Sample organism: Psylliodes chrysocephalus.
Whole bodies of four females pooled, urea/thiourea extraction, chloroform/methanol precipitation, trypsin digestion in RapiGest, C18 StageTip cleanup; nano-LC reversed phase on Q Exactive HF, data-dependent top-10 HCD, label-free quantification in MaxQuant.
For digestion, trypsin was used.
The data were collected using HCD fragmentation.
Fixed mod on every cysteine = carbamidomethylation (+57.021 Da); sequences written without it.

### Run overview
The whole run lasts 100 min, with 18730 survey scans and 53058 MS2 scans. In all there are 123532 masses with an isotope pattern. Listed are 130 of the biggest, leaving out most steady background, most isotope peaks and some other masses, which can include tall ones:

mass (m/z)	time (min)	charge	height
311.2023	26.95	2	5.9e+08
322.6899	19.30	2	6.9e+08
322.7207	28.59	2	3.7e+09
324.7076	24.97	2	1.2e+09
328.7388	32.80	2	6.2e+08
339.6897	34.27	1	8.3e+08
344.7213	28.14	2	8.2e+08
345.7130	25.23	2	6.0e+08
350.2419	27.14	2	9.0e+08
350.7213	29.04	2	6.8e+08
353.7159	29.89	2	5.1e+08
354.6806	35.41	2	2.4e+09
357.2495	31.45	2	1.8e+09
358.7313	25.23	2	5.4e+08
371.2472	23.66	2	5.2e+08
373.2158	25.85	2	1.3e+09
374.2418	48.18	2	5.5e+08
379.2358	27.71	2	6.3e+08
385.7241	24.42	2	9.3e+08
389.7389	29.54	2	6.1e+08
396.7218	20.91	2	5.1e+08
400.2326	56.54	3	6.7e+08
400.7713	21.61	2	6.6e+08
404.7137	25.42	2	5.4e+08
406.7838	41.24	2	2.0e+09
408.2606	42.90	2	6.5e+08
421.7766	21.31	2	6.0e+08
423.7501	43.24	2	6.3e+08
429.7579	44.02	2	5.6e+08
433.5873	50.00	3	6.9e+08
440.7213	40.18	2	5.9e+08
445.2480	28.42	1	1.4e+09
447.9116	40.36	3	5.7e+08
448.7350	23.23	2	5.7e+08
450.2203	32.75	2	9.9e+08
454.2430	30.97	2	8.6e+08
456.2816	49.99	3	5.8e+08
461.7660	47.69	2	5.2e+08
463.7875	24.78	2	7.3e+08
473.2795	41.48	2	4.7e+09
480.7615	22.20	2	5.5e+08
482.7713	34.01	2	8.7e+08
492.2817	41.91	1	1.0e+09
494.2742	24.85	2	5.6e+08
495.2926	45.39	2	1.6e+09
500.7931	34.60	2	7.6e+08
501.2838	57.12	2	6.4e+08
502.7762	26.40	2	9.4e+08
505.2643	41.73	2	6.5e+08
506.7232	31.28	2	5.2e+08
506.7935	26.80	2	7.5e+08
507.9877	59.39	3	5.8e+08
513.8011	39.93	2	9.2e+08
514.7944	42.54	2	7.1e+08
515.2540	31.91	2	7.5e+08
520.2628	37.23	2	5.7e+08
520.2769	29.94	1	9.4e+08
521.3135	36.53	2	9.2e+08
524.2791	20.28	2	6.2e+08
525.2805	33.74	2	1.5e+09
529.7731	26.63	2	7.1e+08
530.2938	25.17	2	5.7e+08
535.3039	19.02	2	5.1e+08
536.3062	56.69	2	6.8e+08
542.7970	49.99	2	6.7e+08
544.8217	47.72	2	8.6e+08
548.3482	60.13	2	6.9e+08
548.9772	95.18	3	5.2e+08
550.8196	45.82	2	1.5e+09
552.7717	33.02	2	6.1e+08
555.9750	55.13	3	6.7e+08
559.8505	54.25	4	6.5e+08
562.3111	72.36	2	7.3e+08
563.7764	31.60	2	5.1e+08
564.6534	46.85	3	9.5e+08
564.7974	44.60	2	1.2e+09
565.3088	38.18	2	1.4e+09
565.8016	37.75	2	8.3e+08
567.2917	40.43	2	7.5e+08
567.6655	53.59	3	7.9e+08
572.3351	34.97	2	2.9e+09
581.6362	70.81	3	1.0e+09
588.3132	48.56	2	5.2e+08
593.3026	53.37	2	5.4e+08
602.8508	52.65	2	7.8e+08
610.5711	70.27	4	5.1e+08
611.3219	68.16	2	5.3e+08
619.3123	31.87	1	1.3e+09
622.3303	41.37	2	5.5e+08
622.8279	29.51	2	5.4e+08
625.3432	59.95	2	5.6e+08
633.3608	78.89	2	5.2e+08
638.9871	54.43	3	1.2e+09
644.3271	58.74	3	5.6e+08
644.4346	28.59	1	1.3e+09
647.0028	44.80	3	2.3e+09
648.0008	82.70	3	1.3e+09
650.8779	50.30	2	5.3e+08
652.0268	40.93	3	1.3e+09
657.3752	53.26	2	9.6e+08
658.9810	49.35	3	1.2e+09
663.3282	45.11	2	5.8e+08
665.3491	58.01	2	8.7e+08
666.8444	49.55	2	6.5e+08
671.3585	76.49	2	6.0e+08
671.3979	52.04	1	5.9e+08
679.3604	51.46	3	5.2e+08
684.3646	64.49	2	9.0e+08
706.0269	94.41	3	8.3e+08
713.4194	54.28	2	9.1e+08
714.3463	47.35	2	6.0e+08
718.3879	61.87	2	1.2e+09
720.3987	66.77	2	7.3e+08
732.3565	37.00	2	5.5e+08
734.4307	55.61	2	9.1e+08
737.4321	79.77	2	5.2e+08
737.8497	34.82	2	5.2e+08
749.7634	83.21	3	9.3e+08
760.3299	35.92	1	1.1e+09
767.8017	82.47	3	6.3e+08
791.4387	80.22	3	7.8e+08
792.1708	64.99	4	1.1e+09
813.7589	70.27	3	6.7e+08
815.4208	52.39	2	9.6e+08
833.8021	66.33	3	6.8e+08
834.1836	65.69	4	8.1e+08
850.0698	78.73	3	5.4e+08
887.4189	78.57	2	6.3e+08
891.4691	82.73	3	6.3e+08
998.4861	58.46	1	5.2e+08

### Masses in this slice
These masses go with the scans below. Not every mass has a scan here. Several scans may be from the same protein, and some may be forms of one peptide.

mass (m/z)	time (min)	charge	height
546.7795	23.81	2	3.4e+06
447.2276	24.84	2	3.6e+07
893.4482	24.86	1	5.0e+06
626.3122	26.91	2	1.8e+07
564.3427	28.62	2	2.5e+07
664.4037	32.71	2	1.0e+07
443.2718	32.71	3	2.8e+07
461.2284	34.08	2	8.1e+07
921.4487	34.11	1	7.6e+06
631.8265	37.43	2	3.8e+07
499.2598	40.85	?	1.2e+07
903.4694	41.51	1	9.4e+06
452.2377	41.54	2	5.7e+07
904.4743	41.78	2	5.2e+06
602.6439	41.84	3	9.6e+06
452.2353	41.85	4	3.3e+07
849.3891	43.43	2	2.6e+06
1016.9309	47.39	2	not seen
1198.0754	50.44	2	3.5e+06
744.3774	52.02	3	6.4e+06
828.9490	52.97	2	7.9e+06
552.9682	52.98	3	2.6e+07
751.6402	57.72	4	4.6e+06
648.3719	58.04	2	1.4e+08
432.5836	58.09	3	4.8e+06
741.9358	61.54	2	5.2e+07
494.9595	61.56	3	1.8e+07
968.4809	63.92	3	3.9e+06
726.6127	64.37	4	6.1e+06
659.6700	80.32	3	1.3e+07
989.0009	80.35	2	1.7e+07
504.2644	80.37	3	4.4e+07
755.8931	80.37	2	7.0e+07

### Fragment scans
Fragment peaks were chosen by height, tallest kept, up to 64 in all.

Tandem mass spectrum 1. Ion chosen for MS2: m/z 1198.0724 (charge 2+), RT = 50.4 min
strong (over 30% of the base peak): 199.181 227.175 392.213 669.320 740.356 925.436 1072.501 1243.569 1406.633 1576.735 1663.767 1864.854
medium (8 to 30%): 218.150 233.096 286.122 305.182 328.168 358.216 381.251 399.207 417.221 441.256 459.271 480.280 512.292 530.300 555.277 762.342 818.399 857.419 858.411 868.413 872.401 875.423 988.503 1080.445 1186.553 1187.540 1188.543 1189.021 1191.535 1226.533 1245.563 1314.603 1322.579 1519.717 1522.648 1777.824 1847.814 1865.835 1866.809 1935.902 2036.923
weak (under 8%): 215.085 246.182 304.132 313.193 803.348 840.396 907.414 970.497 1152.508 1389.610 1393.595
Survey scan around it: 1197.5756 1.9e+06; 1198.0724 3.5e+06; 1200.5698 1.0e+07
Explained peaks: 218.150 (y2+ +AK) | 305.182 (y3+ +S) | 392.213 (y4+ +S) | 555.277 (y5+ +Y) | 669.320 (y6+ +N) | 740.356 (y7+ +A) | 868.413 (y8+ +Q) | 925.436 (y9+ +G) | 1072.501 (y10+ +F) | 1186.553 (y11+ +N) | 1243.569 (y12+ +G) | 1406.633 (y13+ +Y) | 1519.717 (y14+ +L) | 1576.735 (y15+ +G) | 1663.767 (y16+ +S) | 1777.824 (y17+ +N) | 1864.854 (y18+ +S) | 2036.923 (y20+ +TA) | 227.175 (b2+ +II) | 358.216 (b3+ +M) | 530.300 (b5+ +TA) | 818.399 (b8+ +SNS) | 875.423 (b9+ +G) | 988.503 (b10+ +L) | 1226.533 (y12-NH3+) | 1389.610 (y13-NH3+) | 1847.814 (y18-NH3+) | 441.256 (b4-H2O+) | 512.292 (b5-H2O+) | 857.419 (b9-H2O+) | 858.411 (b9-NH3+) | 970.497 (b10-H2O+) | 199.181 (a2+) | 215.085 (int. MT-H2O) | 233.096 (int. MT) | 286.122 (int. MTA-H2O) | 304.132 (int. MTA)
Call: IIMTASNSGLYGNFGQANYSSAK as its M+1 isotope - 99%
Source protein: Peroxisomal multifunctional enzyme type 2 (PSYICH_LOCUS8535, A0A9P0GF57)

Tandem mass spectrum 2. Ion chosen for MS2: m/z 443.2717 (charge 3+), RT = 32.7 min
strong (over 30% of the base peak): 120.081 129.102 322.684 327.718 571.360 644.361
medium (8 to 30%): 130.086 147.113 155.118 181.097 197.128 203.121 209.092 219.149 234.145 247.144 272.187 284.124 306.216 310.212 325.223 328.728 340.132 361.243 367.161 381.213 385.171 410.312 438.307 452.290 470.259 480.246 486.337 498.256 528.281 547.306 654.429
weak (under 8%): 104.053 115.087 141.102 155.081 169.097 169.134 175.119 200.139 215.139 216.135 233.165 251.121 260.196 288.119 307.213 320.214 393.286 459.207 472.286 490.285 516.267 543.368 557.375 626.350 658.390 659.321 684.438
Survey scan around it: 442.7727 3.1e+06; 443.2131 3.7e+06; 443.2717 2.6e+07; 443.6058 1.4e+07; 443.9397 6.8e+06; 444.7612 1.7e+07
Explained peaks: 147.113 (y1+ +K) | 260.196 (y2+ +L) | 361.243 (y3+ +T) | 490.285 (y4+ +E) | 547.306 (y5+ +G) | 644.361 (y6+ +P) | 322.684 (y6++) | 247.144 (b2+ +FV) | 472.286 (b4+ +KP) | 571.360 (b5+ +V) | 684.438 (b6+ +I) | 129.102 (y1-H2O+) | 130.086 (y1-NH3+) | 626.350 (y6-H2O+) | 219.149 (a2+) | 543.368 (a5+) | 155.081 (int. PG) | 169.134 (int. PV-CO) | 197.128 (int. PV) | 215.139 (int. TL) | 284.124 (int. PGE) | 288.119 (int. GET) | 310.212 (int. PVI) | 325.223 (int. VKP) | 385.171 (int. PGET) | 438.307 (int. KPVI) | 498.256 (int. PGETL) | 120.081 (immonium F)
Call: FVKPVIPGETLK - 99%
Source protein: Peroxisomal multifunctional enzyme type 2 (PSYICH_LOCUS8535, A0A9P0GF57)

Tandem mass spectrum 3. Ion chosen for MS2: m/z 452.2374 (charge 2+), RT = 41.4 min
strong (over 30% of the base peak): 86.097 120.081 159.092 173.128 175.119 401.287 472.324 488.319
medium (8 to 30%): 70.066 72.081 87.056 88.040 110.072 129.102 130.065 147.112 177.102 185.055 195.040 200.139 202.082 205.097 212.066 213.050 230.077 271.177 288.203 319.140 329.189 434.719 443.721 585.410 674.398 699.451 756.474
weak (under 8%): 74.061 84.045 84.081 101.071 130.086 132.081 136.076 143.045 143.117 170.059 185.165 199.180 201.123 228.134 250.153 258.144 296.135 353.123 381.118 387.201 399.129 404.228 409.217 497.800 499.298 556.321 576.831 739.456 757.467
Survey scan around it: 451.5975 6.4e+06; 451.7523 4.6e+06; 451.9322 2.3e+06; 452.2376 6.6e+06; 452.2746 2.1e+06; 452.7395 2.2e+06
Explained peaks: 175.119 (y1+ +R) | 288.203 (y2+ +I) | 401.287 (y3+ +I) | 488.319 (y4+ +S) | 674.398 (y5+ +W) | 230.077 (b2+ +DN) | 271.177 (y2-NH3+) | 329.189 (y5-NH3++) | 212.066 (b2-H2O+) | 213.050 (b2-NH3+) | 399.129 (b3-NH3+) | 88.040 (a1+) | 202.082 (a2+) | 443.721 (prec-NH3++) | 173.128 (int. SI-CO) | 201.123 (int. SI) | 387.201 (int. WSI) | 86.097 (immonium L/I) | 87.056 (immonium N) | 159.092 (immonium W)
Call: DNWSIIR - 99%
Source protein: Peroxisomal multifunctional enzyme type 2 (PSYICH_LOCUS8535, A0A9P0GF57)

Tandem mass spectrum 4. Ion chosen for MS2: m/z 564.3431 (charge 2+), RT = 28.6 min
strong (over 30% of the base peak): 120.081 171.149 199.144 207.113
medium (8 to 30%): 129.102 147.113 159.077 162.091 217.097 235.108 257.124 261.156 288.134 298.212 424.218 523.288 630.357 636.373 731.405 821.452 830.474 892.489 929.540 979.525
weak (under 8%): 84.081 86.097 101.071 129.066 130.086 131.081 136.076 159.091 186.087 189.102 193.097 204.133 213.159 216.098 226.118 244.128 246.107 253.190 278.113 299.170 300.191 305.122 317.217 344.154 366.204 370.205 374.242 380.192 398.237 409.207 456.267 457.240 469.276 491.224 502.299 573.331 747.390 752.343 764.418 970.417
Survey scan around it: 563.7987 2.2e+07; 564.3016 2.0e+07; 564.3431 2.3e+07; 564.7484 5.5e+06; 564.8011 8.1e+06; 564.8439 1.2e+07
Explained peaks: 147.113 (y1+ +K) | 204.133 (y2+ +G) | 317.217 (y3+ +L) | 374.242 (y4+ +G) | 502.299 (y6+ +GA) | 573.331 (y7+ +A) | 630.357 (y8+ +G) | 731.405 (y9+ +T) | 366.204 (y9++) | 830.474 (y10+ +V) | 929.540 (y11+ +V) | 199.144 (b2+ +VV) | 298.212 (b3+ +V) | 129.102 (y1-H2O+) | 130.086 (y1-NH3+) | 300.191 (y3-NH3+) | 456.267 (y11-H2O++) | 171.149 (a2+) | 186.087 (int. GAG) | 257.124 (int. GAGA) | 299.170 (int. GAGL) | 84.081 (immonium K-NH3) | 86.097 (immonium L/I)
Call: VVVVTGAGAGLGK - 99%
Source protein: Peroxisomal multifunctional enzyme type 2 (PSYICH_LOCUS8535, A0A9P0GF57)
Apparently also in the isolation window: FSAGQIVYNK (2+, m/z 563.80): 235.108 (b2+) | 261.156 (y2+) | 424.218 (y3+) | 491.224 (b5+) | 523.288 (y4+) | 636.373 (y5+) | 821.452 (y7+) | 892.489 (y8+) | 979.525 (y9+)

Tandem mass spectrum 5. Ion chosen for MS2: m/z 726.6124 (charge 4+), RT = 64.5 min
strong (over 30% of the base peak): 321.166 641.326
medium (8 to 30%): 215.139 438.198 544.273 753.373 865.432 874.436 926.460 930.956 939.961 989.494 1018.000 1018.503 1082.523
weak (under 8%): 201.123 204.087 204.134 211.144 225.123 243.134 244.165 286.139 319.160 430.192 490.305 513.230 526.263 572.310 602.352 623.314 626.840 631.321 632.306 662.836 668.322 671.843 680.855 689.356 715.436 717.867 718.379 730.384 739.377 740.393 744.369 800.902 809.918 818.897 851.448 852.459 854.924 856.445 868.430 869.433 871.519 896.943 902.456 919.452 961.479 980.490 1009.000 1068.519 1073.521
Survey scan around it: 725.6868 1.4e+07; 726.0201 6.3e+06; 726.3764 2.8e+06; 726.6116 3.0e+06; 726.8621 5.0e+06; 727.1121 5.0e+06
Explained peaks: 204.134 (y2+ +GK) | 319.160 (y3+ +D) | 544.273 (y5+ +PQ) | 641.326 (y6+ +P) | 321.166 (y6++) | 740.393 (y7+ +V) | 869.433 (y8+ +E) | 926.460 (y9+ +G) | 243.134 (b2+ +EI) | 671.843 (b12++) | 753.373 (b13++ +Y) | 809.918 (b14++ +I) | 874.436 (b15++ +E) | 939.961 (b16++ +M) | 989.494 (b17++ +V) | 1018.000 (b18++ +G) | 1082.523 (b19++ +E) | 430.192 (y4-NH3+) | 526.263 (y5-H2O+) | 623.314 (y6-H2O+) | 225.123 (b2-H2O+) | 662.836 (b12-H2O++) | 744.369 (b13-H2O++) | 800.902 (b14-H2O++) | 865.432 (b15-H2O++) | 930.956 (b16-H2O++) | 980.490 (b17-H2O++) | 1009.000 (b18-H2O++) | 1073.521 (b19-H2O++) | 215.139 (a2+) | 286.139 (int. VGE) | 438.198 (int. PPQD) | 1018.503 (b18++ isotope)
Call: EIGLEQVLHGEHYIEMVGEVPPQDGK - 99%
Source protein: Peroxisomal multifunctional enzyme type 2 (PSYICH_LOCUS8535, A0A9P0GF57)

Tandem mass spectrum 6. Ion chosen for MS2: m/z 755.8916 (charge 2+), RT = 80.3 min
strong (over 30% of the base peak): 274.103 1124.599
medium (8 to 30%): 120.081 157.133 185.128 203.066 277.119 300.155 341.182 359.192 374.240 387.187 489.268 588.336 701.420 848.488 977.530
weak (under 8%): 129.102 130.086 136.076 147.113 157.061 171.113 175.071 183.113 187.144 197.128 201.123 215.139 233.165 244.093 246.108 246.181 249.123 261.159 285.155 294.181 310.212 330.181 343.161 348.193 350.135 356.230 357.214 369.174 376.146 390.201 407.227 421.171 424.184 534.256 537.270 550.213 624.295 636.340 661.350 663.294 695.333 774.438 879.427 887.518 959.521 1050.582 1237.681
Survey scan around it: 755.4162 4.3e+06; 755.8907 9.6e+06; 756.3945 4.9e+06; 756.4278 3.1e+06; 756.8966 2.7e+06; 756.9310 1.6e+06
Explained peaks: 147.113 (y1+ +K) | 246.181 (y2+ +V) | 374.240 (y3+ +Q) | 489.268 (y4+ +D) | 588.336 (y5+ +V) | 701.420 (y6+ +I) | 848.488 (y7+ +F) | 977.530 (y8+ +E) | 1124.599 (y9+ +F) | 1237.681 (y10+ +I) | 203.066 (b2+ +SD) | 274.103 (b3+ +A) | 387.187 (b4+ +I) | 534.256 (b5+ +F) | 663.294 (b6+ +E) | 129.102 (y1-H2O+) | 130.086 (y1-NH3+) | 356.230 (y3-H2O+) | 357.214 (y3-NH3+) | 959.521 (y8-H2O+) | 369.174 (b4-H2O+) | 175.071 (a2+) | 246.108 (a3+) | 359.192 (a4+) | 157.133 (int. AI-CO) | 185.128 (int. AI) | 233.165 (int. IF-CO) | 244.093 (int. DQ) | 249.123 (int. FE-CO) | 261.159 (int. IF) | 277.119 (int. FE) | 300.155 (int. DAI) | 343.161 (int. VDQ) | 390.201 (int. IFE) | 424.184 (int. FEF) | 537.270 (int. IFEF) | 120.081 (immonium F)
Call: SDAIFEFIVDQVK - 99%
Source protein: Peroxisomal multifunctional enzyme type 2 (PSYICH_LOCUS8535, A0A9P0GF57)

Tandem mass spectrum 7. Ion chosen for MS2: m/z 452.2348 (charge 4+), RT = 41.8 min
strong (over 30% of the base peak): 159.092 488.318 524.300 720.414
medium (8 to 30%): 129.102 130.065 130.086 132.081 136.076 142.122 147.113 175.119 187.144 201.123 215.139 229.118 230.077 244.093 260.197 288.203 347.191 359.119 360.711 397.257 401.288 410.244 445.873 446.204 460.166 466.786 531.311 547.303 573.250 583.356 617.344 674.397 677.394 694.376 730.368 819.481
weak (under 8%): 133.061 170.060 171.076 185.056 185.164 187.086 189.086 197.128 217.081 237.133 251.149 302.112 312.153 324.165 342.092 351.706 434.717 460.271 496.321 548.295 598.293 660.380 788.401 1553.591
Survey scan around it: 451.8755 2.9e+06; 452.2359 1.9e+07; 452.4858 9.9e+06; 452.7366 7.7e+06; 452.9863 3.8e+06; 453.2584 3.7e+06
Explained peaks: 147.113 (y1+ +K) | 260.197 (y2+ +L) | 397.257 (y3+ +H) | 496.321 (y4+ +V) | 583.356 (y5+ +S) | 720.414 (y6+ +H) | 360.711 (y6++) | 819.481 (y7+ +V) | 410.244 (y7++) | 466.786 (y8++ +L) | 524.300 (y9++ +D) | 617.344 (y10++ +W) | 215.139 (b2+ +IT) | 573.250 (b5+ +DQD) | 129.102 (y1-H2O+) | 130.086 (y1-NH3+) | 351.706 (y6-H2O++) | 730.368 (y12-NH3++) | 197.128 (b2-H2O+) | 312.153 (b3-H2O+) | 187.144 (a2+) | 189.086 (int. TD-CO) | 201.123 (int. DL-CO) | 217.081 (int. TD) | 229.118 (int. DL) | 237.133 (int. VH) | 244.093 (int. DQ) | 251.149 (int. HL) | 302.112 (int. DW) | 324.165 (int. VHS) | 359.119 (int. DQD) | 460.166 (int. TDQD) | 159.092 (immonium W)
Call: ITDQDWDLVHSVHLK - 99%
Source protein: Peroxisomal multifunctional enzyme type 2 (PSYICH_LOCUS8535, A0A9P0GF57)

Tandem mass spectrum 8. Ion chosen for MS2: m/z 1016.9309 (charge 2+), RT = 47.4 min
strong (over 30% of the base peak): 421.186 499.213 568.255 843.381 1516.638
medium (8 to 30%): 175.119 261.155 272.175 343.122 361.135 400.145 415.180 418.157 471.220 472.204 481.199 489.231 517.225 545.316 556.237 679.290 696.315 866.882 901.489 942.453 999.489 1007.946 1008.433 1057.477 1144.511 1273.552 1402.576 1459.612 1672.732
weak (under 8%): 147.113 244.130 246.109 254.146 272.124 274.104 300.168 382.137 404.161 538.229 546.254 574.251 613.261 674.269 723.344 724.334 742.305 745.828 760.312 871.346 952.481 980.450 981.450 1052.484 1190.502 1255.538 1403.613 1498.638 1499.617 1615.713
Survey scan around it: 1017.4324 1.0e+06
Explained peaks: 147.113 (y1+ +K) | 261.155 (y2+ +N) | 421.186 (y3+ +C) | 568.255 (y4+ +F) | 696.315 (y5+ +Q) | 843.381 (y6+ +F) | 942.453 (y7+ +V) | 1057.477 (y8+ +D) | 1144.511 (y9+ +S) | 1273.552 (y10+ +E) | 1459.612 (y12+ +GE) | 1516.638 (y13+ +G) | 1615.713 (y14+ +V) | 1672.732 (y15+ +G) | 246.109 (b3+ +SGT) | 361.135 (b4+ +D) | 418.157 (b5+ +G) | 517.225 (b6+ +V) | 574.251 (b7+ +G) | 760.312 (b9+ +GE) | 244.130 (y2-NH3+) | 404.161 (y3-NH3+) | 679.290 (y5-NH3+) | 1255.538 (y10-H2O+) | 1498.638 (y13-H2O+) | 1499.617 (y13-NH3+) | 343.122 (b4-H2O+) | 400.145 (b5-H2O+) | 499.213 (b6-H2O+) | 556.237 (b7-H2O+) | 613.261 (b8-H2O+) | 742.305 (b9-H2O+) | 871.346 (b10-H2O+) | 489.231 (a6+) | 546.254 (a7+) | 272.124 (int. DGV) | 274.104 (int. GTD)
Call: SGTDGVGGEESDVFQFCNK - 99%
Source protein: Peroxisomal multifunctional enzyme type 2 (PSYICH_LOCUS8535, A0A9P0GF57)

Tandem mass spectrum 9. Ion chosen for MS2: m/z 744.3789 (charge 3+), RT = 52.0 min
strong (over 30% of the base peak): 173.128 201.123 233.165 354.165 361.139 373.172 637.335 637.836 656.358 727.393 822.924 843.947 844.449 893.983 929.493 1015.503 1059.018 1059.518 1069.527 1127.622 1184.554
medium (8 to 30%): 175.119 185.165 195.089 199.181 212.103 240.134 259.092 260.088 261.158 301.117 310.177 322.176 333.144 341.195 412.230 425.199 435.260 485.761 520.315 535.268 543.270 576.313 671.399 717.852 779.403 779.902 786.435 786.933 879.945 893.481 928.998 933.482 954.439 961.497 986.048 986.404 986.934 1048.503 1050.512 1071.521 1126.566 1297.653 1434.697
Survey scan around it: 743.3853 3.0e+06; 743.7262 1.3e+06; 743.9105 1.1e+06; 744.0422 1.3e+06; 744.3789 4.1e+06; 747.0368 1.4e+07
Explained peaks: 341.195 (y3+ +GHK) | 412.230 (y4+ +A) | 543.270 (y5+ +M) | 656.358 (y6+ +L) | 727.393 (y7+ +A) | 1069.527 (y10+ +PNM) | 535.268 (y10++) | 1184.554 (y11+ +D) | 1297.653 (y12+ +I) | 1434.697 (y13+ +H) | 717.852 (y13++) | 822.924 (y15++ +PL) | 879.945 (y16++ +N) | 1015.503 (y19++ +GDV) | 1059.018 (y20++ +S) | 201.123 (b2+ +LS) | 373.172 (b4+ +GD) | 933.482 (b9+) | 1050.512 (y20-NH3++) | 240.134 (b3-H2O+) | 779.403 (b8-NH3+) | 173.128 (a2+) | 260.088 (int. SGD) | 576.313 (int. PLHID) | 1059.518 (y20++ isotope)
Call: LSGDVNPLHIDPNMALMAGHK as its M+1 isotope - 99%
Source protein: Peroxisomal multifunctional enzyme type 2 (PSYICH_LOCUS8535, A0A9P0GF57)

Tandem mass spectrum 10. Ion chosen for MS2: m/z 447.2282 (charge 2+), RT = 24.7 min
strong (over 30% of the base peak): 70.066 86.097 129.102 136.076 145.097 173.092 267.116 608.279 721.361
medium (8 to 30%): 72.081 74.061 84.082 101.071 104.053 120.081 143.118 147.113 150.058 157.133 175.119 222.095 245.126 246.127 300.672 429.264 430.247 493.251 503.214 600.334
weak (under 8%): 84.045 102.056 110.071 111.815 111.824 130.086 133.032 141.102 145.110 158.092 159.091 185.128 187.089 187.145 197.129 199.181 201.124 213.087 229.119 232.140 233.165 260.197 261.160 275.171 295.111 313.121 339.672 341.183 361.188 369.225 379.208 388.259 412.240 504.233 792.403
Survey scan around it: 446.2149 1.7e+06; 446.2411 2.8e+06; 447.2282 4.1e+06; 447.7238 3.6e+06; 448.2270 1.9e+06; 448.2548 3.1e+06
Explained peaks: 175.119 (y1+ +R) | 232.140 (y2+ +G) | 379.208 (y3+ +F) | 493.251 (y4+ +N) | 608.279 (y5+ +D) | 721.361 (y6+ +L) | 361.188 (y6++) | 792.403 (y7+ +A) | 173.092 (b2+ +TA) | 158.092 (y1-NH3+) | 74.061 (a1+) | 145.097 (a2+) | 157.133 (int. AL-CO) | 185.128 (int. AL) | 201.124 (int. LD-CO) | 229.119 (int. LD) | 86.097 (immonium L/I) | 120.081 (immonium F)
Call: TALDNFGR - 99%
Source protein: Peroxisomal multifunctional enzyme type 2 (PSYICH_LOCUS8535, A0A9P0GF57)

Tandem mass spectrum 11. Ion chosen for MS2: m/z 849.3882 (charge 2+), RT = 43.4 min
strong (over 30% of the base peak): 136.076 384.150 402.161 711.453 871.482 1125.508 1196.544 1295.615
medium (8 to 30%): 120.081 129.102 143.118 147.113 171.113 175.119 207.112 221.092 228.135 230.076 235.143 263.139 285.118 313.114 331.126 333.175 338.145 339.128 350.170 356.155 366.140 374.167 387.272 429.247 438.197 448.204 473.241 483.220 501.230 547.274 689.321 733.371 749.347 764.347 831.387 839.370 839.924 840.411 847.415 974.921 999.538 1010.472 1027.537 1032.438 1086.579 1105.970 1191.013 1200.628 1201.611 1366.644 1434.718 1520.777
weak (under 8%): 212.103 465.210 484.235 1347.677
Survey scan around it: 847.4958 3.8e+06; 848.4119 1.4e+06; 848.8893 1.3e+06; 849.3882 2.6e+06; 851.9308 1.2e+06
Explained peaks: 147.113 (y1+ +K) | 333.175 (y3+ +GE) | 448.204 (y4+ +D) | 547.274 (y5+ +V) | 733.371 (y7+ +SV) | 847.415 (y8+ +N) | 1010.472 (y9+ +Y) | 1125.508 (y10+ +D) | 1196.544 (y11+ +A) | 1295.615 (y12+ +V) | 1366.644 (y13+ +A) | 230.076 (b3+ +N(deam)GG) | 331.126 (b4+ +T) | 402.161 (b5+ +A) | 501.230 (b6+ +V) | 129.102 (y1-H2O+) | 313.114 (b4-H2O+) | 384.150 (b5-H2O+) | 483.220 (b6-H2O+) | 374.167 (a5+) | 143.118 (int. AV-CO) | 171.113 (int. AV) | 136.076 (immonium Y)
Call: N(deam)GGTAVADYNSVVDGEK as its M+1 isotope - 90%
Source protein: Peroxisomal multifunctional enzyme type 2 (PSYICH_LOCUS8535, A0A9P0GF57)

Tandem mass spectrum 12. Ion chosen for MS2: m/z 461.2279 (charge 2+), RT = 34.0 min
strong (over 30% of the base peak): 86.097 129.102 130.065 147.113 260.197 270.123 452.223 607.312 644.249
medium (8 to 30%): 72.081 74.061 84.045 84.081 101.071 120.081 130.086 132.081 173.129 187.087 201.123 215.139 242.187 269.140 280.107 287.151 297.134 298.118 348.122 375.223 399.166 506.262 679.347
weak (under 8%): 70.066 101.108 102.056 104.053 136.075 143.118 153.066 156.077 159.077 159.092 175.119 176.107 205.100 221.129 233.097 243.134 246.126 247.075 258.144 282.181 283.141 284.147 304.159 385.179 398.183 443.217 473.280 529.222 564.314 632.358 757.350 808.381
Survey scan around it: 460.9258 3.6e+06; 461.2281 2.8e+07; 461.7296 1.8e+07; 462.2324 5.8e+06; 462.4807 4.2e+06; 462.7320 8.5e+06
Explained peaks: 147.113 (y1+ +K) | 260.197 (y2+ +L) | 375.223 (y3+ +D) | 506.262 (y4+ +M) | 607.312 (y5+ +T) | 304.159 (y5++) | 129.102 (y1-H2O+) | 130.086 (y1-NH3+) | 242.187 (y2-H2O+) | 297.134 (b2-H2O+) | 298.118 (b2-NH3+) | 398.183 (b3-H2O+) | 399.166 (b3-NH3+) | 529.222 (b4-H2O+) | 644.249 (b5-H2O+) | 101.071 (a1+) | 287.151 (a2+) | 452.223 (prec-H2O++) | 205.100 (int. TM-CO) | 233.097 (int. TM) | 247.075 (int. MD) | 348.122 (int. TMD) | 74.061 (immonium T) | 84.045 (immonium Q-NH3) | 84.081 (immonium K-NH3) | 86.097 (immonium L/I) | 101.108 (immonium K) | 104.053 (immonium M) | 159.092 (immonium W)
Call: QWTMDLK - 99%
Source protein: Peroxisomal multifunctional enzyme type 2 (PSYICH_LOCUS8535, A0A9P0GF57)

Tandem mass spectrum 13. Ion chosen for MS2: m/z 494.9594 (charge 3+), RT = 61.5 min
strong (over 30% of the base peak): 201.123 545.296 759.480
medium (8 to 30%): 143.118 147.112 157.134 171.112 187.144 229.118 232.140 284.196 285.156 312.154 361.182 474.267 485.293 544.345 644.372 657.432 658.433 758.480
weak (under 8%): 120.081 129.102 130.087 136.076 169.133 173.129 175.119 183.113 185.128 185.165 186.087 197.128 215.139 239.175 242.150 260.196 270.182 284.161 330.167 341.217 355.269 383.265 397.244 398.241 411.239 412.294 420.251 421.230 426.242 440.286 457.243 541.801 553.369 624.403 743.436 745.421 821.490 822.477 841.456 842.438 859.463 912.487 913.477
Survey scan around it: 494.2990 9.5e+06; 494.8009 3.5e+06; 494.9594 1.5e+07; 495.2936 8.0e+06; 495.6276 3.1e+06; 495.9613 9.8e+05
Explained peaks: 175.119 (y1+ +R) | 232.140 (y2+ +G) | 361.182 (y3+ +E) | 474.267 (y4+ +I) | 644.372 (y6+ +VA) | 745.421 (y7+ +T) | 859.463 (y8+ +N) | 171.112 (b2+ +LG) | 284.196 (b3+ +L) | 383.265 (b4+ +V) | 440.286 (b5+ +G) | 553.369 (b6+ +L) | 624.403 (b7+ +A) | 457.243 (y4-NH3+) | 841.456 (y8-H2O+) | 842.438 (y8-NH3+) | 421.230 (y8-H2O++) | 912.487 (y9-H2O+) | 913.477 (y9-NH3+) | 541.801 (y11-H2O++) | 821.490 (b9-H2O+) | 822.477 (b9-NH3+) | 143.118 (a2+) | 355.269 (a4+) | 412.294 (a5+) | 157.134 (int. LA-CO) | 173.129 (int. TV-CO) | 183.113 (int. TV-H2O) | 185.128 (int. LA) | 186.087 (int. AN) | 201.123 (int. TV) | 242.150 (int. GLA) | 270.182 (int. GLV) | 341.217 (int. VGLA)
Call: LGLVGLANTVAIEGR - 99%
Source protein: Peroxisomal multifunctional enzyme type 2 (PSYICH_LOCUS8535, A0A9P0GF57)

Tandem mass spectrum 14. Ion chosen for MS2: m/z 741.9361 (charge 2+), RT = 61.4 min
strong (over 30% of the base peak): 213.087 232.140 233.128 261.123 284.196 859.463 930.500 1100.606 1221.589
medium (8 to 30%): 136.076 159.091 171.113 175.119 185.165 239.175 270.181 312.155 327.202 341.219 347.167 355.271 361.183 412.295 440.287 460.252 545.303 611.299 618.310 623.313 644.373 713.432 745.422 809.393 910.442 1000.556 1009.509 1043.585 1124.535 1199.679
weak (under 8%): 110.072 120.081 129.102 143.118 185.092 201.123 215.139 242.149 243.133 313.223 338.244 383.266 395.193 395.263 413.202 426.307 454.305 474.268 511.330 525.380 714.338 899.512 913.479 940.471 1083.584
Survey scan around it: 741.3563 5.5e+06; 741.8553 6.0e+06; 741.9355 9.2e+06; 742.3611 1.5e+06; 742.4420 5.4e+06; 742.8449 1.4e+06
Same neutral mass as scan 13, in a different charge state and at about the same time. The peaks in common include scan 13's b5+, y1+, y2+, y3+, y4+, y6+, y7+ and y8+.
Explained peaks: 175.119 (y1+ +R) | 232.140 (y2+ +G) | 361.183 (y3+ +E) | 474.268 (y4+ +I) | 545.303 (y5+ +A) | 644.373 (y6+ +V) | 745.422 (y7+ +T) | 859.463 (y8+ +N) | 930.500 (y9+ +A) | 1043.585 (y10+ +L) | 1100.606 (y11+ +G) | 1199.679 (y12+ +V) | 171.113 (b2+ +LG) | 284.196 (b3+ +L) | 383.266 (b4+ +V) | 440.287 (b5+ +G) | 913.479 (y9-NH3+) | 1083.584 (y11-NH3+) | 143.118 (a2+) | 355.271 (a4+) | 412.295 (a5+) | 201.123 (int. TV) | 215.139 (int. IE-CO) | 242.149 (int. GLA) | 243.133 (int. IE) | 270.181 (int. GLV) | 327.202 (int. GLVG) | 341.219 (int. VGLA)
Call: LGLVGLANTVAIEGR - 99%
Source protein: Peroxisomal multifunctional enzyme type 2 (PSYICH_LOCUS8535, A0A9P0GF57)

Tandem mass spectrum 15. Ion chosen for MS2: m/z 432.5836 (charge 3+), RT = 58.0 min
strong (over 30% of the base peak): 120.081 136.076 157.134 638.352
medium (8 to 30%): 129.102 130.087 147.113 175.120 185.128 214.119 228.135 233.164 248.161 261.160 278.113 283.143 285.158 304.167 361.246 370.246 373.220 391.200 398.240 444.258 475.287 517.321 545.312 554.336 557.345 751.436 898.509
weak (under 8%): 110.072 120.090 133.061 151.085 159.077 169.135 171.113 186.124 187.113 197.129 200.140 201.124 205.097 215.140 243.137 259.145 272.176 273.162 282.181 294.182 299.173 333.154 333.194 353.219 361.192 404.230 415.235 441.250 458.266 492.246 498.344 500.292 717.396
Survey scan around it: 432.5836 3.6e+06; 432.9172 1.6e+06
Explained peaks: 147.113 (y1+ +K) | 248.161 (y2+ +T) | 361.246 (y3+ +I) | 475.287 (y4+ +N) | 638.352 (y5+ +Y) | 751.436 (y6+ +L) | 898.509 (y7+ +F) | 185.128 (b2+ +AI) | 299.173 (b4+ +GG) | 398.240 (b5+ +V) | 545.312 (b6+ +F) | 129.102 (y1-H2O+) | 130.087 (y1-NH3+) | 458.266 (y4-NH3+) | 157.134 (a2+) | 370.246 (a5+) | 171.113 (int. IG) | 197.129 (int. IT-H2O) | 200.140 (int. NI-CO) | 214.119 (int. GGV) | 215.140 (int. IT) | 228.135 (int. NI) | 233.164 (int. FL-CO) | 261.160 (int. FL) | 278.113 (int. YN) | 304.167 (int. GVF) | 391.200 (int. LYN) | 492.246 (int. YNIT) | 120.081 (immonium F) | 136.076 (immonium Y)
Call: AIGGVFLYNITK - 99%
Source protein: Peroxisomal multifunctional enzyme type 2 (PSYICH_LOCUS8535, A0A9P0GF57)

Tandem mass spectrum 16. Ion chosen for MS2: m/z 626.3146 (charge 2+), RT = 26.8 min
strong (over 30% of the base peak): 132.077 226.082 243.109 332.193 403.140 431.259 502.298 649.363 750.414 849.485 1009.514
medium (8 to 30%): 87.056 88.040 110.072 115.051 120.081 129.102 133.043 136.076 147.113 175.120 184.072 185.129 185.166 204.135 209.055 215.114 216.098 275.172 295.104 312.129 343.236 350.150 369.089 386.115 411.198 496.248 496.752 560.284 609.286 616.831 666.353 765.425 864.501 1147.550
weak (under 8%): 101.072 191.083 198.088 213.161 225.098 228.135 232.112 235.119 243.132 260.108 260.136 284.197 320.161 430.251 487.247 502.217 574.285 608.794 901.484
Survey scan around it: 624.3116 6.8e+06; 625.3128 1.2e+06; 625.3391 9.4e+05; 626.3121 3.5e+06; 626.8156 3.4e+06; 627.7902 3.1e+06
Explained peaks: 147.113 (y1+ +K) | 204.135 (y2+ +G) | 275.172 (y3+ +A) | 332.193 (y4+ +G) | 431.259 (y5+ +V) | 502.298 (y6+ +A) | 649.363 (y7+ +F) | 750.414 (y8+ +T) | 849.485 (y9+ +V) | 1009.514 (y10+ +C) | 243.109 (b2+ +NQ) | 403.140 (b3+ +C) | 129.102 (y1-H2O+) | 496.752 (y10-NH3++) | 560.284 (y11-H2O++) | 225.098 (b2-H2O+) | 226.082 (b2-NH3+) | 386.115 (b3-NH3+) | 87.056 (a1+) | 215.114 (a2+) | 228.135 (int. AVG) | 232.112 (int. CV-CO) | 260.108 (int. CV) | 320.161 (int. TFA) | 101.072 (immonium Q) | 120.081 (immonium F) | 133.043 (immonium C(cam))
Call: NQCVTFAVGAGK - 90%
Source protein: Peroxisomal multifunctional enzyme type 2 (PSYICH_LOCUS8535, A0A9P0GF57)

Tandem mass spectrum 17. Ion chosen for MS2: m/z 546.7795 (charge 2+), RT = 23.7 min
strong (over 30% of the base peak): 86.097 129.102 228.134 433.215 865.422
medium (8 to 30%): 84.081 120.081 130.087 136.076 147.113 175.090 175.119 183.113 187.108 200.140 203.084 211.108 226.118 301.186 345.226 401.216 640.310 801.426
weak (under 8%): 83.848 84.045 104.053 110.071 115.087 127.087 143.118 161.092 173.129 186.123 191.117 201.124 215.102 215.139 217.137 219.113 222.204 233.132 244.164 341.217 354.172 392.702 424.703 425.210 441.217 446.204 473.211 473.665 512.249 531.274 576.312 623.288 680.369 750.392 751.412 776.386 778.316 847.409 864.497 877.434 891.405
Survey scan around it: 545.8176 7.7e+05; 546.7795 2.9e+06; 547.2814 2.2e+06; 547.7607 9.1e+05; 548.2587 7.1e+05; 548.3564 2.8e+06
Explained peaks: 147.113 (y1+ +K) | 441.217 (y3+ +FM(ox)) | 512.249 (y4+ +A) | 640.310 (y5+ +Q) | 865.422 (y7+ +PQ) | 433.215 (y7++) | 228.134 (b2+ +LN) | 129.102 (y1-H2O+) | 130.087 (y1-NH3+) | 576.312 (y5-CH4SO+) | 623.288 (y5-NH3+) | 801.426 (y7-CH4SO+) | 401.216 (y7-CH4SO++) | 424.703 (y7-NH3++) | 211.108 (b2-NH3+) | 200.140 (a2+) | 191.117 (int. AF-CO) | 219.113 (int. AF) | 226.118 (int. PQ) | 84.045 (immonium Q-NH3) | 84.081 (immonium K-NH3) | 86.097 (immonium L/I) | 104.053 (immonium M) | 120.081 (immonium F)
Call: LNPQQAFM(ox)K - 99%
Source protein: Peroxisomal multifunctional enzyme type 2 (PSYICH_LOCUS8535, A0A9P0GF57)

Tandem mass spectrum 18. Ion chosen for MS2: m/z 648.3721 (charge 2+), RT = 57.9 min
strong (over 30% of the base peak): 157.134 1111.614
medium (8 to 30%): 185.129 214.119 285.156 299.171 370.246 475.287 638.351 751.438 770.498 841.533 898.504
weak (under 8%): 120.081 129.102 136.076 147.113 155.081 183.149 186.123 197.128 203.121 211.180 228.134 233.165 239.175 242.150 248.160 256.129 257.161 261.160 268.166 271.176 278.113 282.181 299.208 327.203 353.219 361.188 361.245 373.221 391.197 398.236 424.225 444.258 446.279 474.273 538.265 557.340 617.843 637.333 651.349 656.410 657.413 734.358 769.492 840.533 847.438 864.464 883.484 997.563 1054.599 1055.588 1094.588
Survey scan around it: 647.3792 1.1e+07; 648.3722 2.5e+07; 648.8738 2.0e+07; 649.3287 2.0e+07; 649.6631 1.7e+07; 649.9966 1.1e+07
Same neutral mass as scan 15, at another charge and at about the same time. The peaks in common include scan 15's b5+, y1+, y2+, y3+, y4+, y5+, y6+ and y7+.
Explained peaks: 147.113 (y1+ +K) | 248.160 (y2+ +T) | 361.245 (y3+ +I) | 475.287 (y4+ +N) | 638.351 (y5+ +Y) | 751.438 (y6+ +L) | 898.504 (y7+ +F) | 997.563 (y8+ +V) | 1054.599 (y9+ +G) | 1111.614 (y10+ +G) | 185.129 (b2+ +AI) | 242.150 (b3+ +G) | 299.171 (b4+ +G) | 398.236 (b5+ +V) | 129.102 (y1-H2O+) | 1094.588 (y10-NH3+) | 157.134 (a2+) | 271.176 (a4+) | 370.246 (a5+) | 214.119 (int. GGV) | 228.134 (int. NI) | 233.165 (int. FL-CO) | 261.160 (int. FL) | 278.113 (int. YN) | 327.203 (int. IGGV) | 361.188 (int. GGVF) | 391.197 (int. LYN) | 424.225 (int. FLY) | 538.265 (int. FLYN) | 120.081 (immonium F) | 136.076 (immonium Y)
Call: AIGGVFLYNITK - 99%
Source protein: Peroxisomal multifunctional enzyme type 2 (PSYICH_LOCUS8535, A0A9P0GF57)

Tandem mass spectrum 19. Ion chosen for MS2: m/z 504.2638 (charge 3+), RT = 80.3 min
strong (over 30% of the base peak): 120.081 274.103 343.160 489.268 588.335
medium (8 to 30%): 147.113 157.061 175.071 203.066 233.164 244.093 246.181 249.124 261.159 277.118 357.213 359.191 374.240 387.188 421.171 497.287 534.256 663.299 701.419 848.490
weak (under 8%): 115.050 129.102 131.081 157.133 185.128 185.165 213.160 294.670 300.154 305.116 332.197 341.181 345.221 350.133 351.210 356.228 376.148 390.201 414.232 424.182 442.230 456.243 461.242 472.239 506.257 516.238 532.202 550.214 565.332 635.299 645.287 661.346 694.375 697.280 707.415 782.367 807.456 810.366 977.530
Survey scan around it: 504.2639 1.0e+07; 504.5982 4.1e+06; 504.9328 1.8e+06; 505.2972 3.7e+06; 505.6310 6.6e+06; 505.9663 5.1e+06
The same neutral mass as scan 6, at another charge and at about the same time. Shared peaks include that scan's y1+, y2+, y3+, y4+, y5+, y6+, y7+ and y8+.
Explained peaks: 147.113 (y1+ +K) | 246.181 (y2+ +V) | 374.240 (y3+ +Q) | 489.268 (y4+ +D) | 588.335 (y5+ +V) | 294.670 (y5++) | 701.419 (y6+ +I) | 351.210 (y6++) | 848.490 (y7+ +F) | 977.530 (y8+ +E) | 203.066 (b2+ +SD) | 274.103 (b3+ +A) | 387.188 (b4+ +I) | 534.256 (b5+ +F) | 663.299 (b6+ +E) | 810.366 (b7+ +F) | 129.102 (y1-H2O+) | 356.228 (y3-H2O+) | 357.213 (y3-NH3+) | 472.239 (y4-NH3+) | 645.287 (b6-H2O+) | 175.071 (a2+) | 359.191 (a4+) | 506.257 (a5+) | 635.299 (a6+) | 782.367 (a7+) | 157.133 (int. AI-CO) | 185.128 (int. AI) | 185.165 (int. IV-CO) | 213.160 (int. IV) | 233.164 (int. IF-CO) | 244.093 (int. DQ) | 249.124 (int. FE-CO) | 261.159 (int. IF) | 277.118 (int. FE) | 300.154 (int. DAI) | 332.197 (int. AIF) | 343.160 (int. VDQ) | 390.201 (int. IFE) | 442.230 (int. VDQV) | 456.243 (int. IVDQ) | 461.242 (int. AIFE) | 120.081 (immonium F)
Call: SDAIFEFIVDQVK - 99%
Source protein: Peroxisomal multifunctional enzyme type 2 (PSYICH_LOCUS8535, A0A9P0GF57)

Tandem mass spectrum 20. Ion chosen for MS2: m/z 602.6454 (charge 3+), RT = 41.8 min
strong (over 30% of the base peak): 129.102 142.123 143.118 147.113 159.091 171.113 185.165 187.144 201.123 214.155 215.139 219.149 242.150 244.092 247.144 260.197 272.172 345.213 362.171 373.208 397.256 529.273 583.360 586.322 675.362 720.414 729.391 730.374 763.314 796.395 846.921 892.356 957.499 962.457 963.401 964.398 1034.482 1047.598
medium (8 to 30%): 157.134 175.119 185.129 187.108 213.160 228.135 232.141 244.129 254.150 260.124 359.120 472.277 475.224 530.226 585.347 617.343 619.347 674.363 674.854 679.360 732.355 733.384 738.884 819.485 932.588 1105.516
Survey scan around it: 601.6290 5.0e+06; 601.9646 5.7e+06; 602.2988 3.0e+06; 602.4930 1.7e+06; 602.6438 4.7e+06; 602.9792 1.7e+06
The same neutral mass as scan 7, in a different charge state and at about the same time. Recurring here: that scan's b2+, y1+, y2+, y3+, y5+, y6+, y7+ and y10++.
Explained peaks: 147.113 (y1+ +K) | 260.197 (y2+ +L) | 397.256 (y3+ +H) | 583.360 (y5+ +SV) | 720.414 (y6+ +H) | 819.485 (y7+ +V) | 1047.598 (y9+ +DL) | 617.343 (y10++ +W) | 674.854 (y11++ +D) | 738.884 (y12++ +Q) | 796.395 (y13++ +D) | 846.921 (y14++ +T) | 215.139 (b2+ +IT) | 129.102 (y1-H2O+) | 730.374 (y12-NH3++) | 187.144 (a2+) | 359.120 (int. DQD) | 530.226 (int. DWDL) | 159.091 (immonium W) | 675.362 (y11++ isotope)
Call: ITDQDWDLVHSVHLK - 99%
Source protein: Peroxisomal multifunctional enzyme type 2 (PSYICH_LOCUS8535, A0A9P0GF57)

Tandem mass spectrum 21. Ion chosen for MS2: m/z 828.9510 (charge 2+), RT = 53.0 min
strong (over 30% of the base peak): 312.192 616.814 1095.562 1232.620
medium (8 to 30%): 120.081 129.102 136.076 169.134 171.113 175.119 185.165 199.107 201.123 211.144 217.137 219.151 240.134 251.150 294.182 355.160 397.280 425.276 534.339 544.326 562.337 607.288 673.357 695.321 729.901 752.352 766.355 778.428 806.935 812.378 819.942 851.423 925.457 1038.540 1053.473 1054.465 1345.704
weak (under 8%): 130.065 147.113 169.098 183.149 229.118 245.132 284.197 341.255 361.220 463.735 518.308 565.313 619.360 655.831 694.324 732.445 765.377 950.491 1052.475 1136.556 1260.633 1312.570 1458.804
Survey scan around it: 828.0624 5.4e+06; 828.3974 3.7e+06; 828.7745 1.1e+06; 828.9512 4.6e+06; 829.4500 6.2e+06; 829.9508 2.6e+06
Explained peaks: 175.119 (y1+ +R) | 361.220 (y3+ +SV) | 565.313 (y5+ +GF) | 925.457 (y8+ +CSL) | 1038.540 (y9+ +L) | 1095.562 (y10+ +G) | 1232.620 (y11+ +H) | 616.814 (y11++) | 1345.704 (y12+ +L) | 673.357 (y12++) | 1458.804 (y13+ +I) | 729.901 (y13++) | 778.428 (y14++ +P) | 199.107 (b2+ +TP) | 312.192 (b3+ +I) | 425.276 (b4+ +L) | 562.337 (b5+ +H) | 619.360 (b6+ +G) | 732.445 (b7+ +L) | 294.182 (b3-H2O+) | 544.326 (b5-H2O+) | 171.113 (a2+) | 284.197 (a3+) | 397.280 (a4+) | 534.339 (a5+) | 819.942 (prec-H2O++) | 183.149 (int. PI-CO) | 201.123 (int. SL) | 211.144 (int. PI) | 251.150 (int. LH) | 518.308 (int. PILHG) | 120.081 (immonium F)
Call: TPILHGLCSLGFSVR - 99%
Source protein: Peroxisomal multifunctional enzyme type 2 (PSYICH_LOCUS8535, A0A9P0GF57)

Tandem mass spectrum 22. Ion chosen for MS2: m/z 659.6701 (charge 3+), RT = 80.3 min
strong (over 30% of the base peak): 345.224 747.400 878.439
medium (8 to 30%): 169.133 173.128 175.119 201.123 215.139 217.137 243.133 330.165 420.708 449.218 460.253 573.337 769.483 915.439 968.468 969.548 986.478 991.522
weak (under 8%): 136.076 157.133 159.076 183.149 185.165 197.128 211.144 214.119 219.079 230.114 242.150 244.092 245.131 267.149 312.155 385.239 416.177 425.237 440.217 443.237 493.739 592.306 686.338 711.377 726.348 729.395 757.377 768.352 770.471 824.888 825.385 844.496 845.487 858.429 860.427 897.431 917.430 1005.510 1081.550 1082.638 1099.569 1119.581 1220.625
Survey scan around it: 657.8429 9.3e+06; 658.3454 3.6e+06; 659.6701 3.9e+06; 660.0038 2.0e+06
Explained peaks: 175.119 (y1+ +R) | 345.224 (y3+ +GL) | 460.253 (y4+ +D) | 573.337 (y5+ +L) | 747.400 (y7+ +SS) | 878.439 (y8+ +M) | 991.522 (y9+ +L) | 1119.581 (y11+ +GA) | 1220.625 (y12+ +T) | 243.133 (b2+ +LE) | 330.165 (b3+ +S) | 686.338 (b6+ +IQD) | 757.377 (b7+ +A) | 858.429 (b8+ +T) | 915.439 (b9+ +G) | 986.478 (b10+ +A) | 1099.569 (b11+ +L) | 729.395 (y7-H2O+) | 860.427 (y8-H2O+) | 312.155 (b3-H2O+) | 425.237 (b4-H2O+) | 897.431 (b9-H2O+) | 968.468 (b10-H2O+) | 1081.550 (b11-H2O+) | 215.139 (a2+) | 159.076 (int. TG) | 173.128 (int. SI-CO) | 201.123 (int. SI) | 217.137 (int. LM-CO) | 219.079 (int. MS) | 230.114 (int. ATG) | 242.150 (int. IQ) | 244.092 (int. QD) | 245.131 (int. LM) | 416.177 (int. QDAT)
Call: LESIQDATGALMSSLDGLR - 99%
Source protein: Peroxisomal multifunctional enzyme type 2 (PSYICH_LOCUS8535, A0A9P0GF57)

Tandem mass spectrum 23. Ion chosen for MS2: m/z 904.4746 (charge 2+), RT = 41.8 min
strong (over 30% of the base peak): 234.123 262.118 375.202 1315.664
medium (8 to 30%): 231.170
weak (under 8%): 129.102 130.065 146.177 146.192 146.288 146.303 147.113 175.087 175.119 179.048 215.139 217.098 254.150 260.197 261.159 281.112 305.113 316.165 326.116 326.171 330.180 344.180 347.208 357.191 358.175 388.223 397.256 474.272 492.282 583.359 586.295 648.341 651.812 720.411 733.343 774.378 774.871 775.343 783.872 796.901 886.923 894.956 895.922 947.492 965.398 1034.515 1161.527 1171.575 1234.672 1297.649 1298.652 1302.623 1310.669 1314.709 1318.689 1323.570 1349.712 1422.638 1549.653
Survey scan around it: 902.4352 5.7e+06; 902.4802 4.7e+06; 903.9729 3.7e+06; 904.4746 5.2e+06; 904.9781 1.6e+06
Explained peaks: 147.113 (y1+ +K) | 260.197 (y2+ +L) | 397.256 (y3+ +H) | 583.359 (y5+ +SV) | 720.411 (y6+ +H) | 215.139 (b2+ +IT) | 129.102 (y1-H2O+) | 894.956 (prec-NH3++)
Call: ITDQDWDLVHSVHLK as its M+2 isotope - 45%
Source protein: Peroxisomal multifunctional enzyme type 2 (PSYICH_LOCUS8535, A0A9P0GF57), if the peptide is right

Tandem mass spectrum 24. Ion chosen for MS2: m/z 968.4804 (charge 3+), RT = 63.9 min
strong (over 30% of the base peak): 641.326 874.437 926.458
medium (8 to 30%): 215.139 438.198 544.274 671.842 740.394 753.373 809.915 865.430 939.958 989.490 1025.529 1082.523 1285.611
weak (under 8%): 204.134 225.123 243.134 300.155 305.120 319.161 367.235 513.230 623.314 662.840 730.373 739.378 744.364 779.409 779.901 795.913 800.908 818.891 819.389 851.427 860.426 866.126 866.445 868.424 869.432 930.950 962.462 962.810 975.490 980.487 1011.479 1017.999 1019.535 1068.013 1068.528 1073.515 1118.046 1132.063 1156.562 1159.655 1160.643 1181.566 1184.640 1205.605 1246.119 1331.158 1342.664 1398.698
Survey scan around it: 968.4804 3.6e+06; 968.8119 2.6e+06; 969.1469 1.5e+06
Same neutral mass as scan 5, at another charge. Recurring here: scan 5's b19++, y2+, y3+, y5+, y6+, y7+, y8+ and y9+.
Explained peaks: 204.134 (y2+ +GK) | 319.161 (y3+ +D) | 544.274 (y5+ +PQ) | 641.326 (y6+ +P) | 740.394 (y7+ +V) | 869.432 (y8+ +E) | 926.458 (y9+ +G) | 1025.529 (y10+ +V) | 1156.562 (y11+ +M) | 1285.611 (y12+ +E) | 1398.698 (y13+ +I) | 1011.479 (y18++) | 1068.013 (y19++ +L) | 1181.566 (y21++ +QV) | 1331.158 (y24++ +GLE) | 243.134 (b2+ +EI) | 300.155 (b3+ +G) | 1205.605 (b11+) | 1342.664 (b12+ +H) | 671.842 (b12++) | 753.373 (b13++ +Y) | 809.915 (b14++ +I) | 874.437 (b15++ +E) | 939.958 (b16++ +M) | 989.490 (b17++ +V) | 1017.999 (b18++ +G) | 1082.523 (b19++ +E) | 1132.063 (b20++ +V) | 623.314 (y6-H2O+) | 851.427 (y8-H2O+) | 225.123 (b2-H2O+) | 662.840 (b12-H2O++) | 744.364 (b13-H2O++) | 800.908 (b14-H2O++) | 865.430 (b15-H2O++) | 930.950 (b16-H2O++) | 980.487 (b17-H2O++) | 1073.515 (b19-H2O++) | 215.139 (a2+) | 962.810 (prec-NH3+++) | 438.198 (int. PPQD)
Call: EIGLEQVLHGEHYIEMVGEVPPQDGK - 99%
Source protein: Peroxisomal multifunctional enzyme type 2 (PSYICH_LOCUS8535, A0A9P0GF57)

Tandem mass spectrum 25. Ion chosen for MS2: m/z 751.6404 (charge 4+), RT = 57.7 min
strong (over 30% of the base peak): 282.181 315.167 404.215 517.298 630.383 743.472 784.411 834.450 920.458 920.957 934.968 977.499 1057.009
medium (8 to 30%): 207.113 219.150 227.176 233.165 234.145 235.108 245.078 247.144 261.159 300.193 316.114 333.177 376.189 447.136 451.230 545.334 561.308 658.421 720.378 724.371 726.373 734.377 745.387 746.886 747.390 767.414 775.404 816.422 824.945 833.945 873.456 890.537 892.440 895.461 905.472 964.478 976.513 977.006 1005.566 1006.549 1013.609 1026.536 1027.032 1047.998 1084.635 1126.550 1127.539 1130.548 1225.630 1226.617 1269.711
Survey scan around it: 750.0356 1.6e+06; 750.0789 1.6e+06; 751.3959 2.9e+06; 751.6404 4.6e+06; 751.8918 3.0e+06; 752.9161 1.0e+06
Explained peaks: 333.177 (y3+ +EGK) | 404.215 (y4+ +A) | 517.298 (y5+ +L) | 630.383 (y6+ +L) | 743.472 (y7+ +L) | 890.537 (y8+ +F) | 1005.566 (y9+ +D) | 247.144 (b2+ +VF) | 376.189 (b3+ +E) | 561.308 (b5+ +GK) | 734.377 (b14++) | 834.450 (b16++ +TV) | 315.167 (y3-H2O+) | 816.422 (y15-H2O++) | 219.150 (a2+) | 747.390 (prec-NH3++++) | 447.136 (int. SDED)
Call: VFEGKPDGKPN(-nh3)TTLTVSDEDFLLLAEGK - 35%
Source protein: Peroxisomal multifunctional enzyme type 2 (PSYICH_LOCUS8535, A0A9P0GF57), if the peptide is right

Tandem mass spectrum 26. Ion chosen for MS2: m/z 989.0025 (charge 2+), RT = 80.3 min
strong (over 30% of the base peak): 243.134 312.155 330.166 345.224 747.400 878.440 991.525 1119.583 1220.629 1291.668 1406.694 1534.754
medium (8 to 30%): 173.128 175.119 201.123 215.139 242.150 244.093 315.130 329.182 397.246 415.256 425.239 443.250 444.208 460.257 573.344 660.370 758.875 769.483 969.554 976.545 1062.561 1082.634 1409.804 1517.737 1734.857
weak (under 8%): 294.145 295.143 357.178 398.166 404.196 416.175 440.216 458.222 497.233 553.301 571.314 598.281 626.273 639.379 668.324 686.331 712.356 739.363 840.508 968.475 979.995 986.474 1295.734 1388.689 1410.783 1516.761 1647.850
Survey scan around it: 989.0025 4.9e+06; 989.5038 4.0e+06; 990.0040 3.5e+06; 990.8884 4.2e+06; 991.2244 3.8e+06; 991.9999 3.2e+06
The same neutral mass as scan 22, at another charge and at about the same time. The peaks in common include that scan's y1+, y3+, y4+, y7+, y8+, y9+, y11+ and y12+.
Explained peaks: 175.119 (y1+ +R) | 345.224 (y3+ +GL) | 460.257 (y4+ +D) | 660.370 (y6+ +SL) | 747.400 (y7+ +S) | 878.440 (y8+ +M) | 991.525 (y9+ +L) | 1062.561 (y10+ +A) | 1119.583 (y11+ +G) | 1220.629 (y12+ +T) | 1291.668 (y13+ +A) | 1406.694 (y14+ +D) | 1534.754 (y15+ +Q) | 1647.850 (y16+ +I) | 1734.857 (y17+ +S) | 243.134 (b2+ +LE) | 330.166 (b3+ +S) | 443.250 (b4+ +I) | 571.314 (b5+ +Q) | 686.331 (b6+ +D) | 986.474 (b10+) | 1388.689 (y14-H2O+) | 758.875 (y15-H2O++) | 312.155 (b3-H2O+) | 425.239 (b4-H2O+) | 553.301 (b5-H2O+) | 668.324 (b6-H2O+) | 739.363 (b7-H2O+) | 968.475 (b10-H2O+) | 215.139 (a2+) | 415.256 (a4+) | 979.995 (prec-H2O++) | 173.128 (int. SI-CO) | 201.123 (int. SI) | 242.150 (int. IQ) | 244.093 (int. QD) | 315.130 (int. QDA) | 329.182 (int. SIQ) | 357.178 (int. IQD) | 416.175 (int. QDAT) | 444.208 (int. SIQD) | 458.222 (int. ESIQ)
Call: LESIQDATGALMSSLDGLR - 99%
Source protein: Peroxisomal multifunctional enzyme type 2 (PSYICH_LOCUS8535, A0A9P0GF57)

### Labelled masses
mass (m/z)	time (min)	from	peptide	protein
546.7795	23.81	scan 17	LNPQQAFM(ox)K	Peroxisomal multifunctional enzyme type 2 (A0A9P0GF57)
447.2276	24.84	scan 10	TALDNFGR	Peroxisomal multifunctional enzyme type 2 (A0A9P0GF57)
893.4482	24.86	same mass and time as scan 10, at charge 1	TALDNFGR	Peroxisomal multifunctional enzyme type 2 (A0A9P0GF57)
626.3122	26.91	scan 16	NQCVTFAVGAGK	Peroxisomal multifunctional enzyme type 2 (A0A9P0GF57)
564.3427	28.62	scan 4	VVVVTGAGAGLGK	Peroxisomal multifunctional enzyme type 2 (A0A9P0GF57)
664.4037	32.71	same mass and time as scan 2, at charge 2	FVKPVIPGETLK	Peroxisomal multifunctional enzyme type 2 (A0A9P0GF57)
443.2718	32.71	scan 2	FVKPVIPGETLK	Peroxisomal multifunctional enzyme type 2 (A0A9P0GF57)
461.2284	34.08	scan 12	QWTMDLK	Peroxisomal multifunctional enzyme type 2 (A0A9P0GF57)
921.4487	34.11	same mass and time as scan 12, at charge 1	QWTMDLK	Peroxisomal multifunctional enzyme type 2 (A0A9P0GF57)
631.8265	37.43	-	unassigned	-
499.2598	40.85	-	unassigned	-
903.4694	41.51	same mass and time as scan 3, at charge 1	DNWSIIR	Peroxisomal multifunctional enzyme type 2 (A0A9P0GF57)
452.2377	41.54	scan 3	DNWSIIR	Peroxisomal multifunctional enzyme type 2 (A0A9P0GF57)
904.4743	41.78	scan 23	ITDQDWDLVHSVHLK as its M+2 isotope (only a guess)	Peroxisomal multifunctional enzyme type 2 (A0A9P0GF57), if the peptide is right
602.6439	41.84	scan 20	ITDQDWDLVHSVHLK	Peroxisomal multifunctional enzyme type 2 (A0A9P0GF57)
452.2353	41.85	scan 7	ITDQDWDLVHSVHLK	Peroxisomal multifunctional enzyme type 2 (A0A9P0GF57)
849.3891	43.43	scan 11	N(deam)GGTAVADYNSVVDGEK as its M+1 isotope	Peroxisomal multifunctional enzyme type 2 (A0A9P0GF57)
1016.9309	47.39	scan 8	SGTDGVGGEESDVFQFCNK	Peroxisomal multifunctional enzyme type 2 (A0A9P0GF57)
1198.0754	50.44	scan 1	IIMTASNSGLYGNFGQANYSSAK as its M+1 isotope	Peroxisomal multifunctional enzyme type 2 (A0A9P0GF57)
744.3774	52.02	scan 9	LSGDVNPLHIDPNMALMAGHK as its M+1 isotope	Peroxisomal multifunctional enzyme type 2 (A0A9P0GF57)
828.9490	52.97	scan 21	TPILHGLCSLGFSVR	Peroxisomal multifunctional enzyme type 2 (A0A9P0GF57)
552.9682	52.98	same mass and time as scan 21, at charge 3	TPILHGLCSLGFSVR	Peroxisomal multifunctional enzyme type 2 (A0A9P0GF57)
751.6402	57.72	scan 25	VFEGKPDGKPN(-nh3)TTLTVSDEDFLLLAEGK (only a guess)	Peroxisomal multifunctional enzyme type 2 (A0A9P0GF57), if the peptide is right
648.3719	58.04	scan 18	AIGGVFLYNITK	Peroxisomal multifunctional enzyme type 2 (A0A9P0GF57)
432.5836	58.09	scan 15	AIGGVFLYNITK	Peroxisomal multifunctional enzyme type 2 (A0A9P0GF57)
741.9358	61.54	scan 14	LGLVGLANTVAIEGR	Peroxisomal multifunctional enzyme type 2 (A0A9P0GF57)
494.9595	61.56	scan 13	LGLVGLANTVAIEGR	Peroxisomal multifunctional enzyme type 2 (A0A9P0GF57)
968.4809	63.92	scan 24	EIGLEQVLHGEHYIEMVGEVPPQDGK	Peroxisomal multifunctional enzyme type 2 (A0A9P0GF57)
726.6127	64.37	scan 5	EIGLEQVLHGEHYIEMVGEVPPQDGK	Peroxisomal multifunctional enzyme type 2 (A0A9P0GF57)
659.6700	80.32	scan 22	LESIQDATGALMSSLDGLR	Peroxisomal multifunctional enzyme type 2 (A0A9P0GF57)
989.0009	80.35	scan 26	LESIQDATGALMSSLDGLR	Peroxisomal multifunctional enzyme type 2 (A0A9P0GF57)
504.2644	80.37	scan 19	SDAIFEFIVDQVK	Peroxisomal multifunctional enzyme type 2 (A0A9P0GF57)
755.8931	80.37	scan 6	SDAIFEFIVDQVK	Peroxisomal multifunctional enzyme type 2 (A0A9P0GF57)

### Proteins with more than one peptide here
- Scans 1, 2, 3, 4, 5, 6, 7, 8, 9, 10, 11, 12, 13, 14, 15, 16, 17, 18, 19, 20, 21, 22, 24 and 26: 18 peptides of Peroxisomal multifunctional enzyme type 2 (PSYICH_LOCUS8535, A0A9P0GF57). These scans cover residues 10-22, 64-80, 84-91, 110-124, 145-182, 271-277, 285-322, 380-405, 441-452, 491-526, 547-558, 609-621, 629-640, 647-653 and 685-693 of its 719 residues. Scans 23 and 25 may belong here too.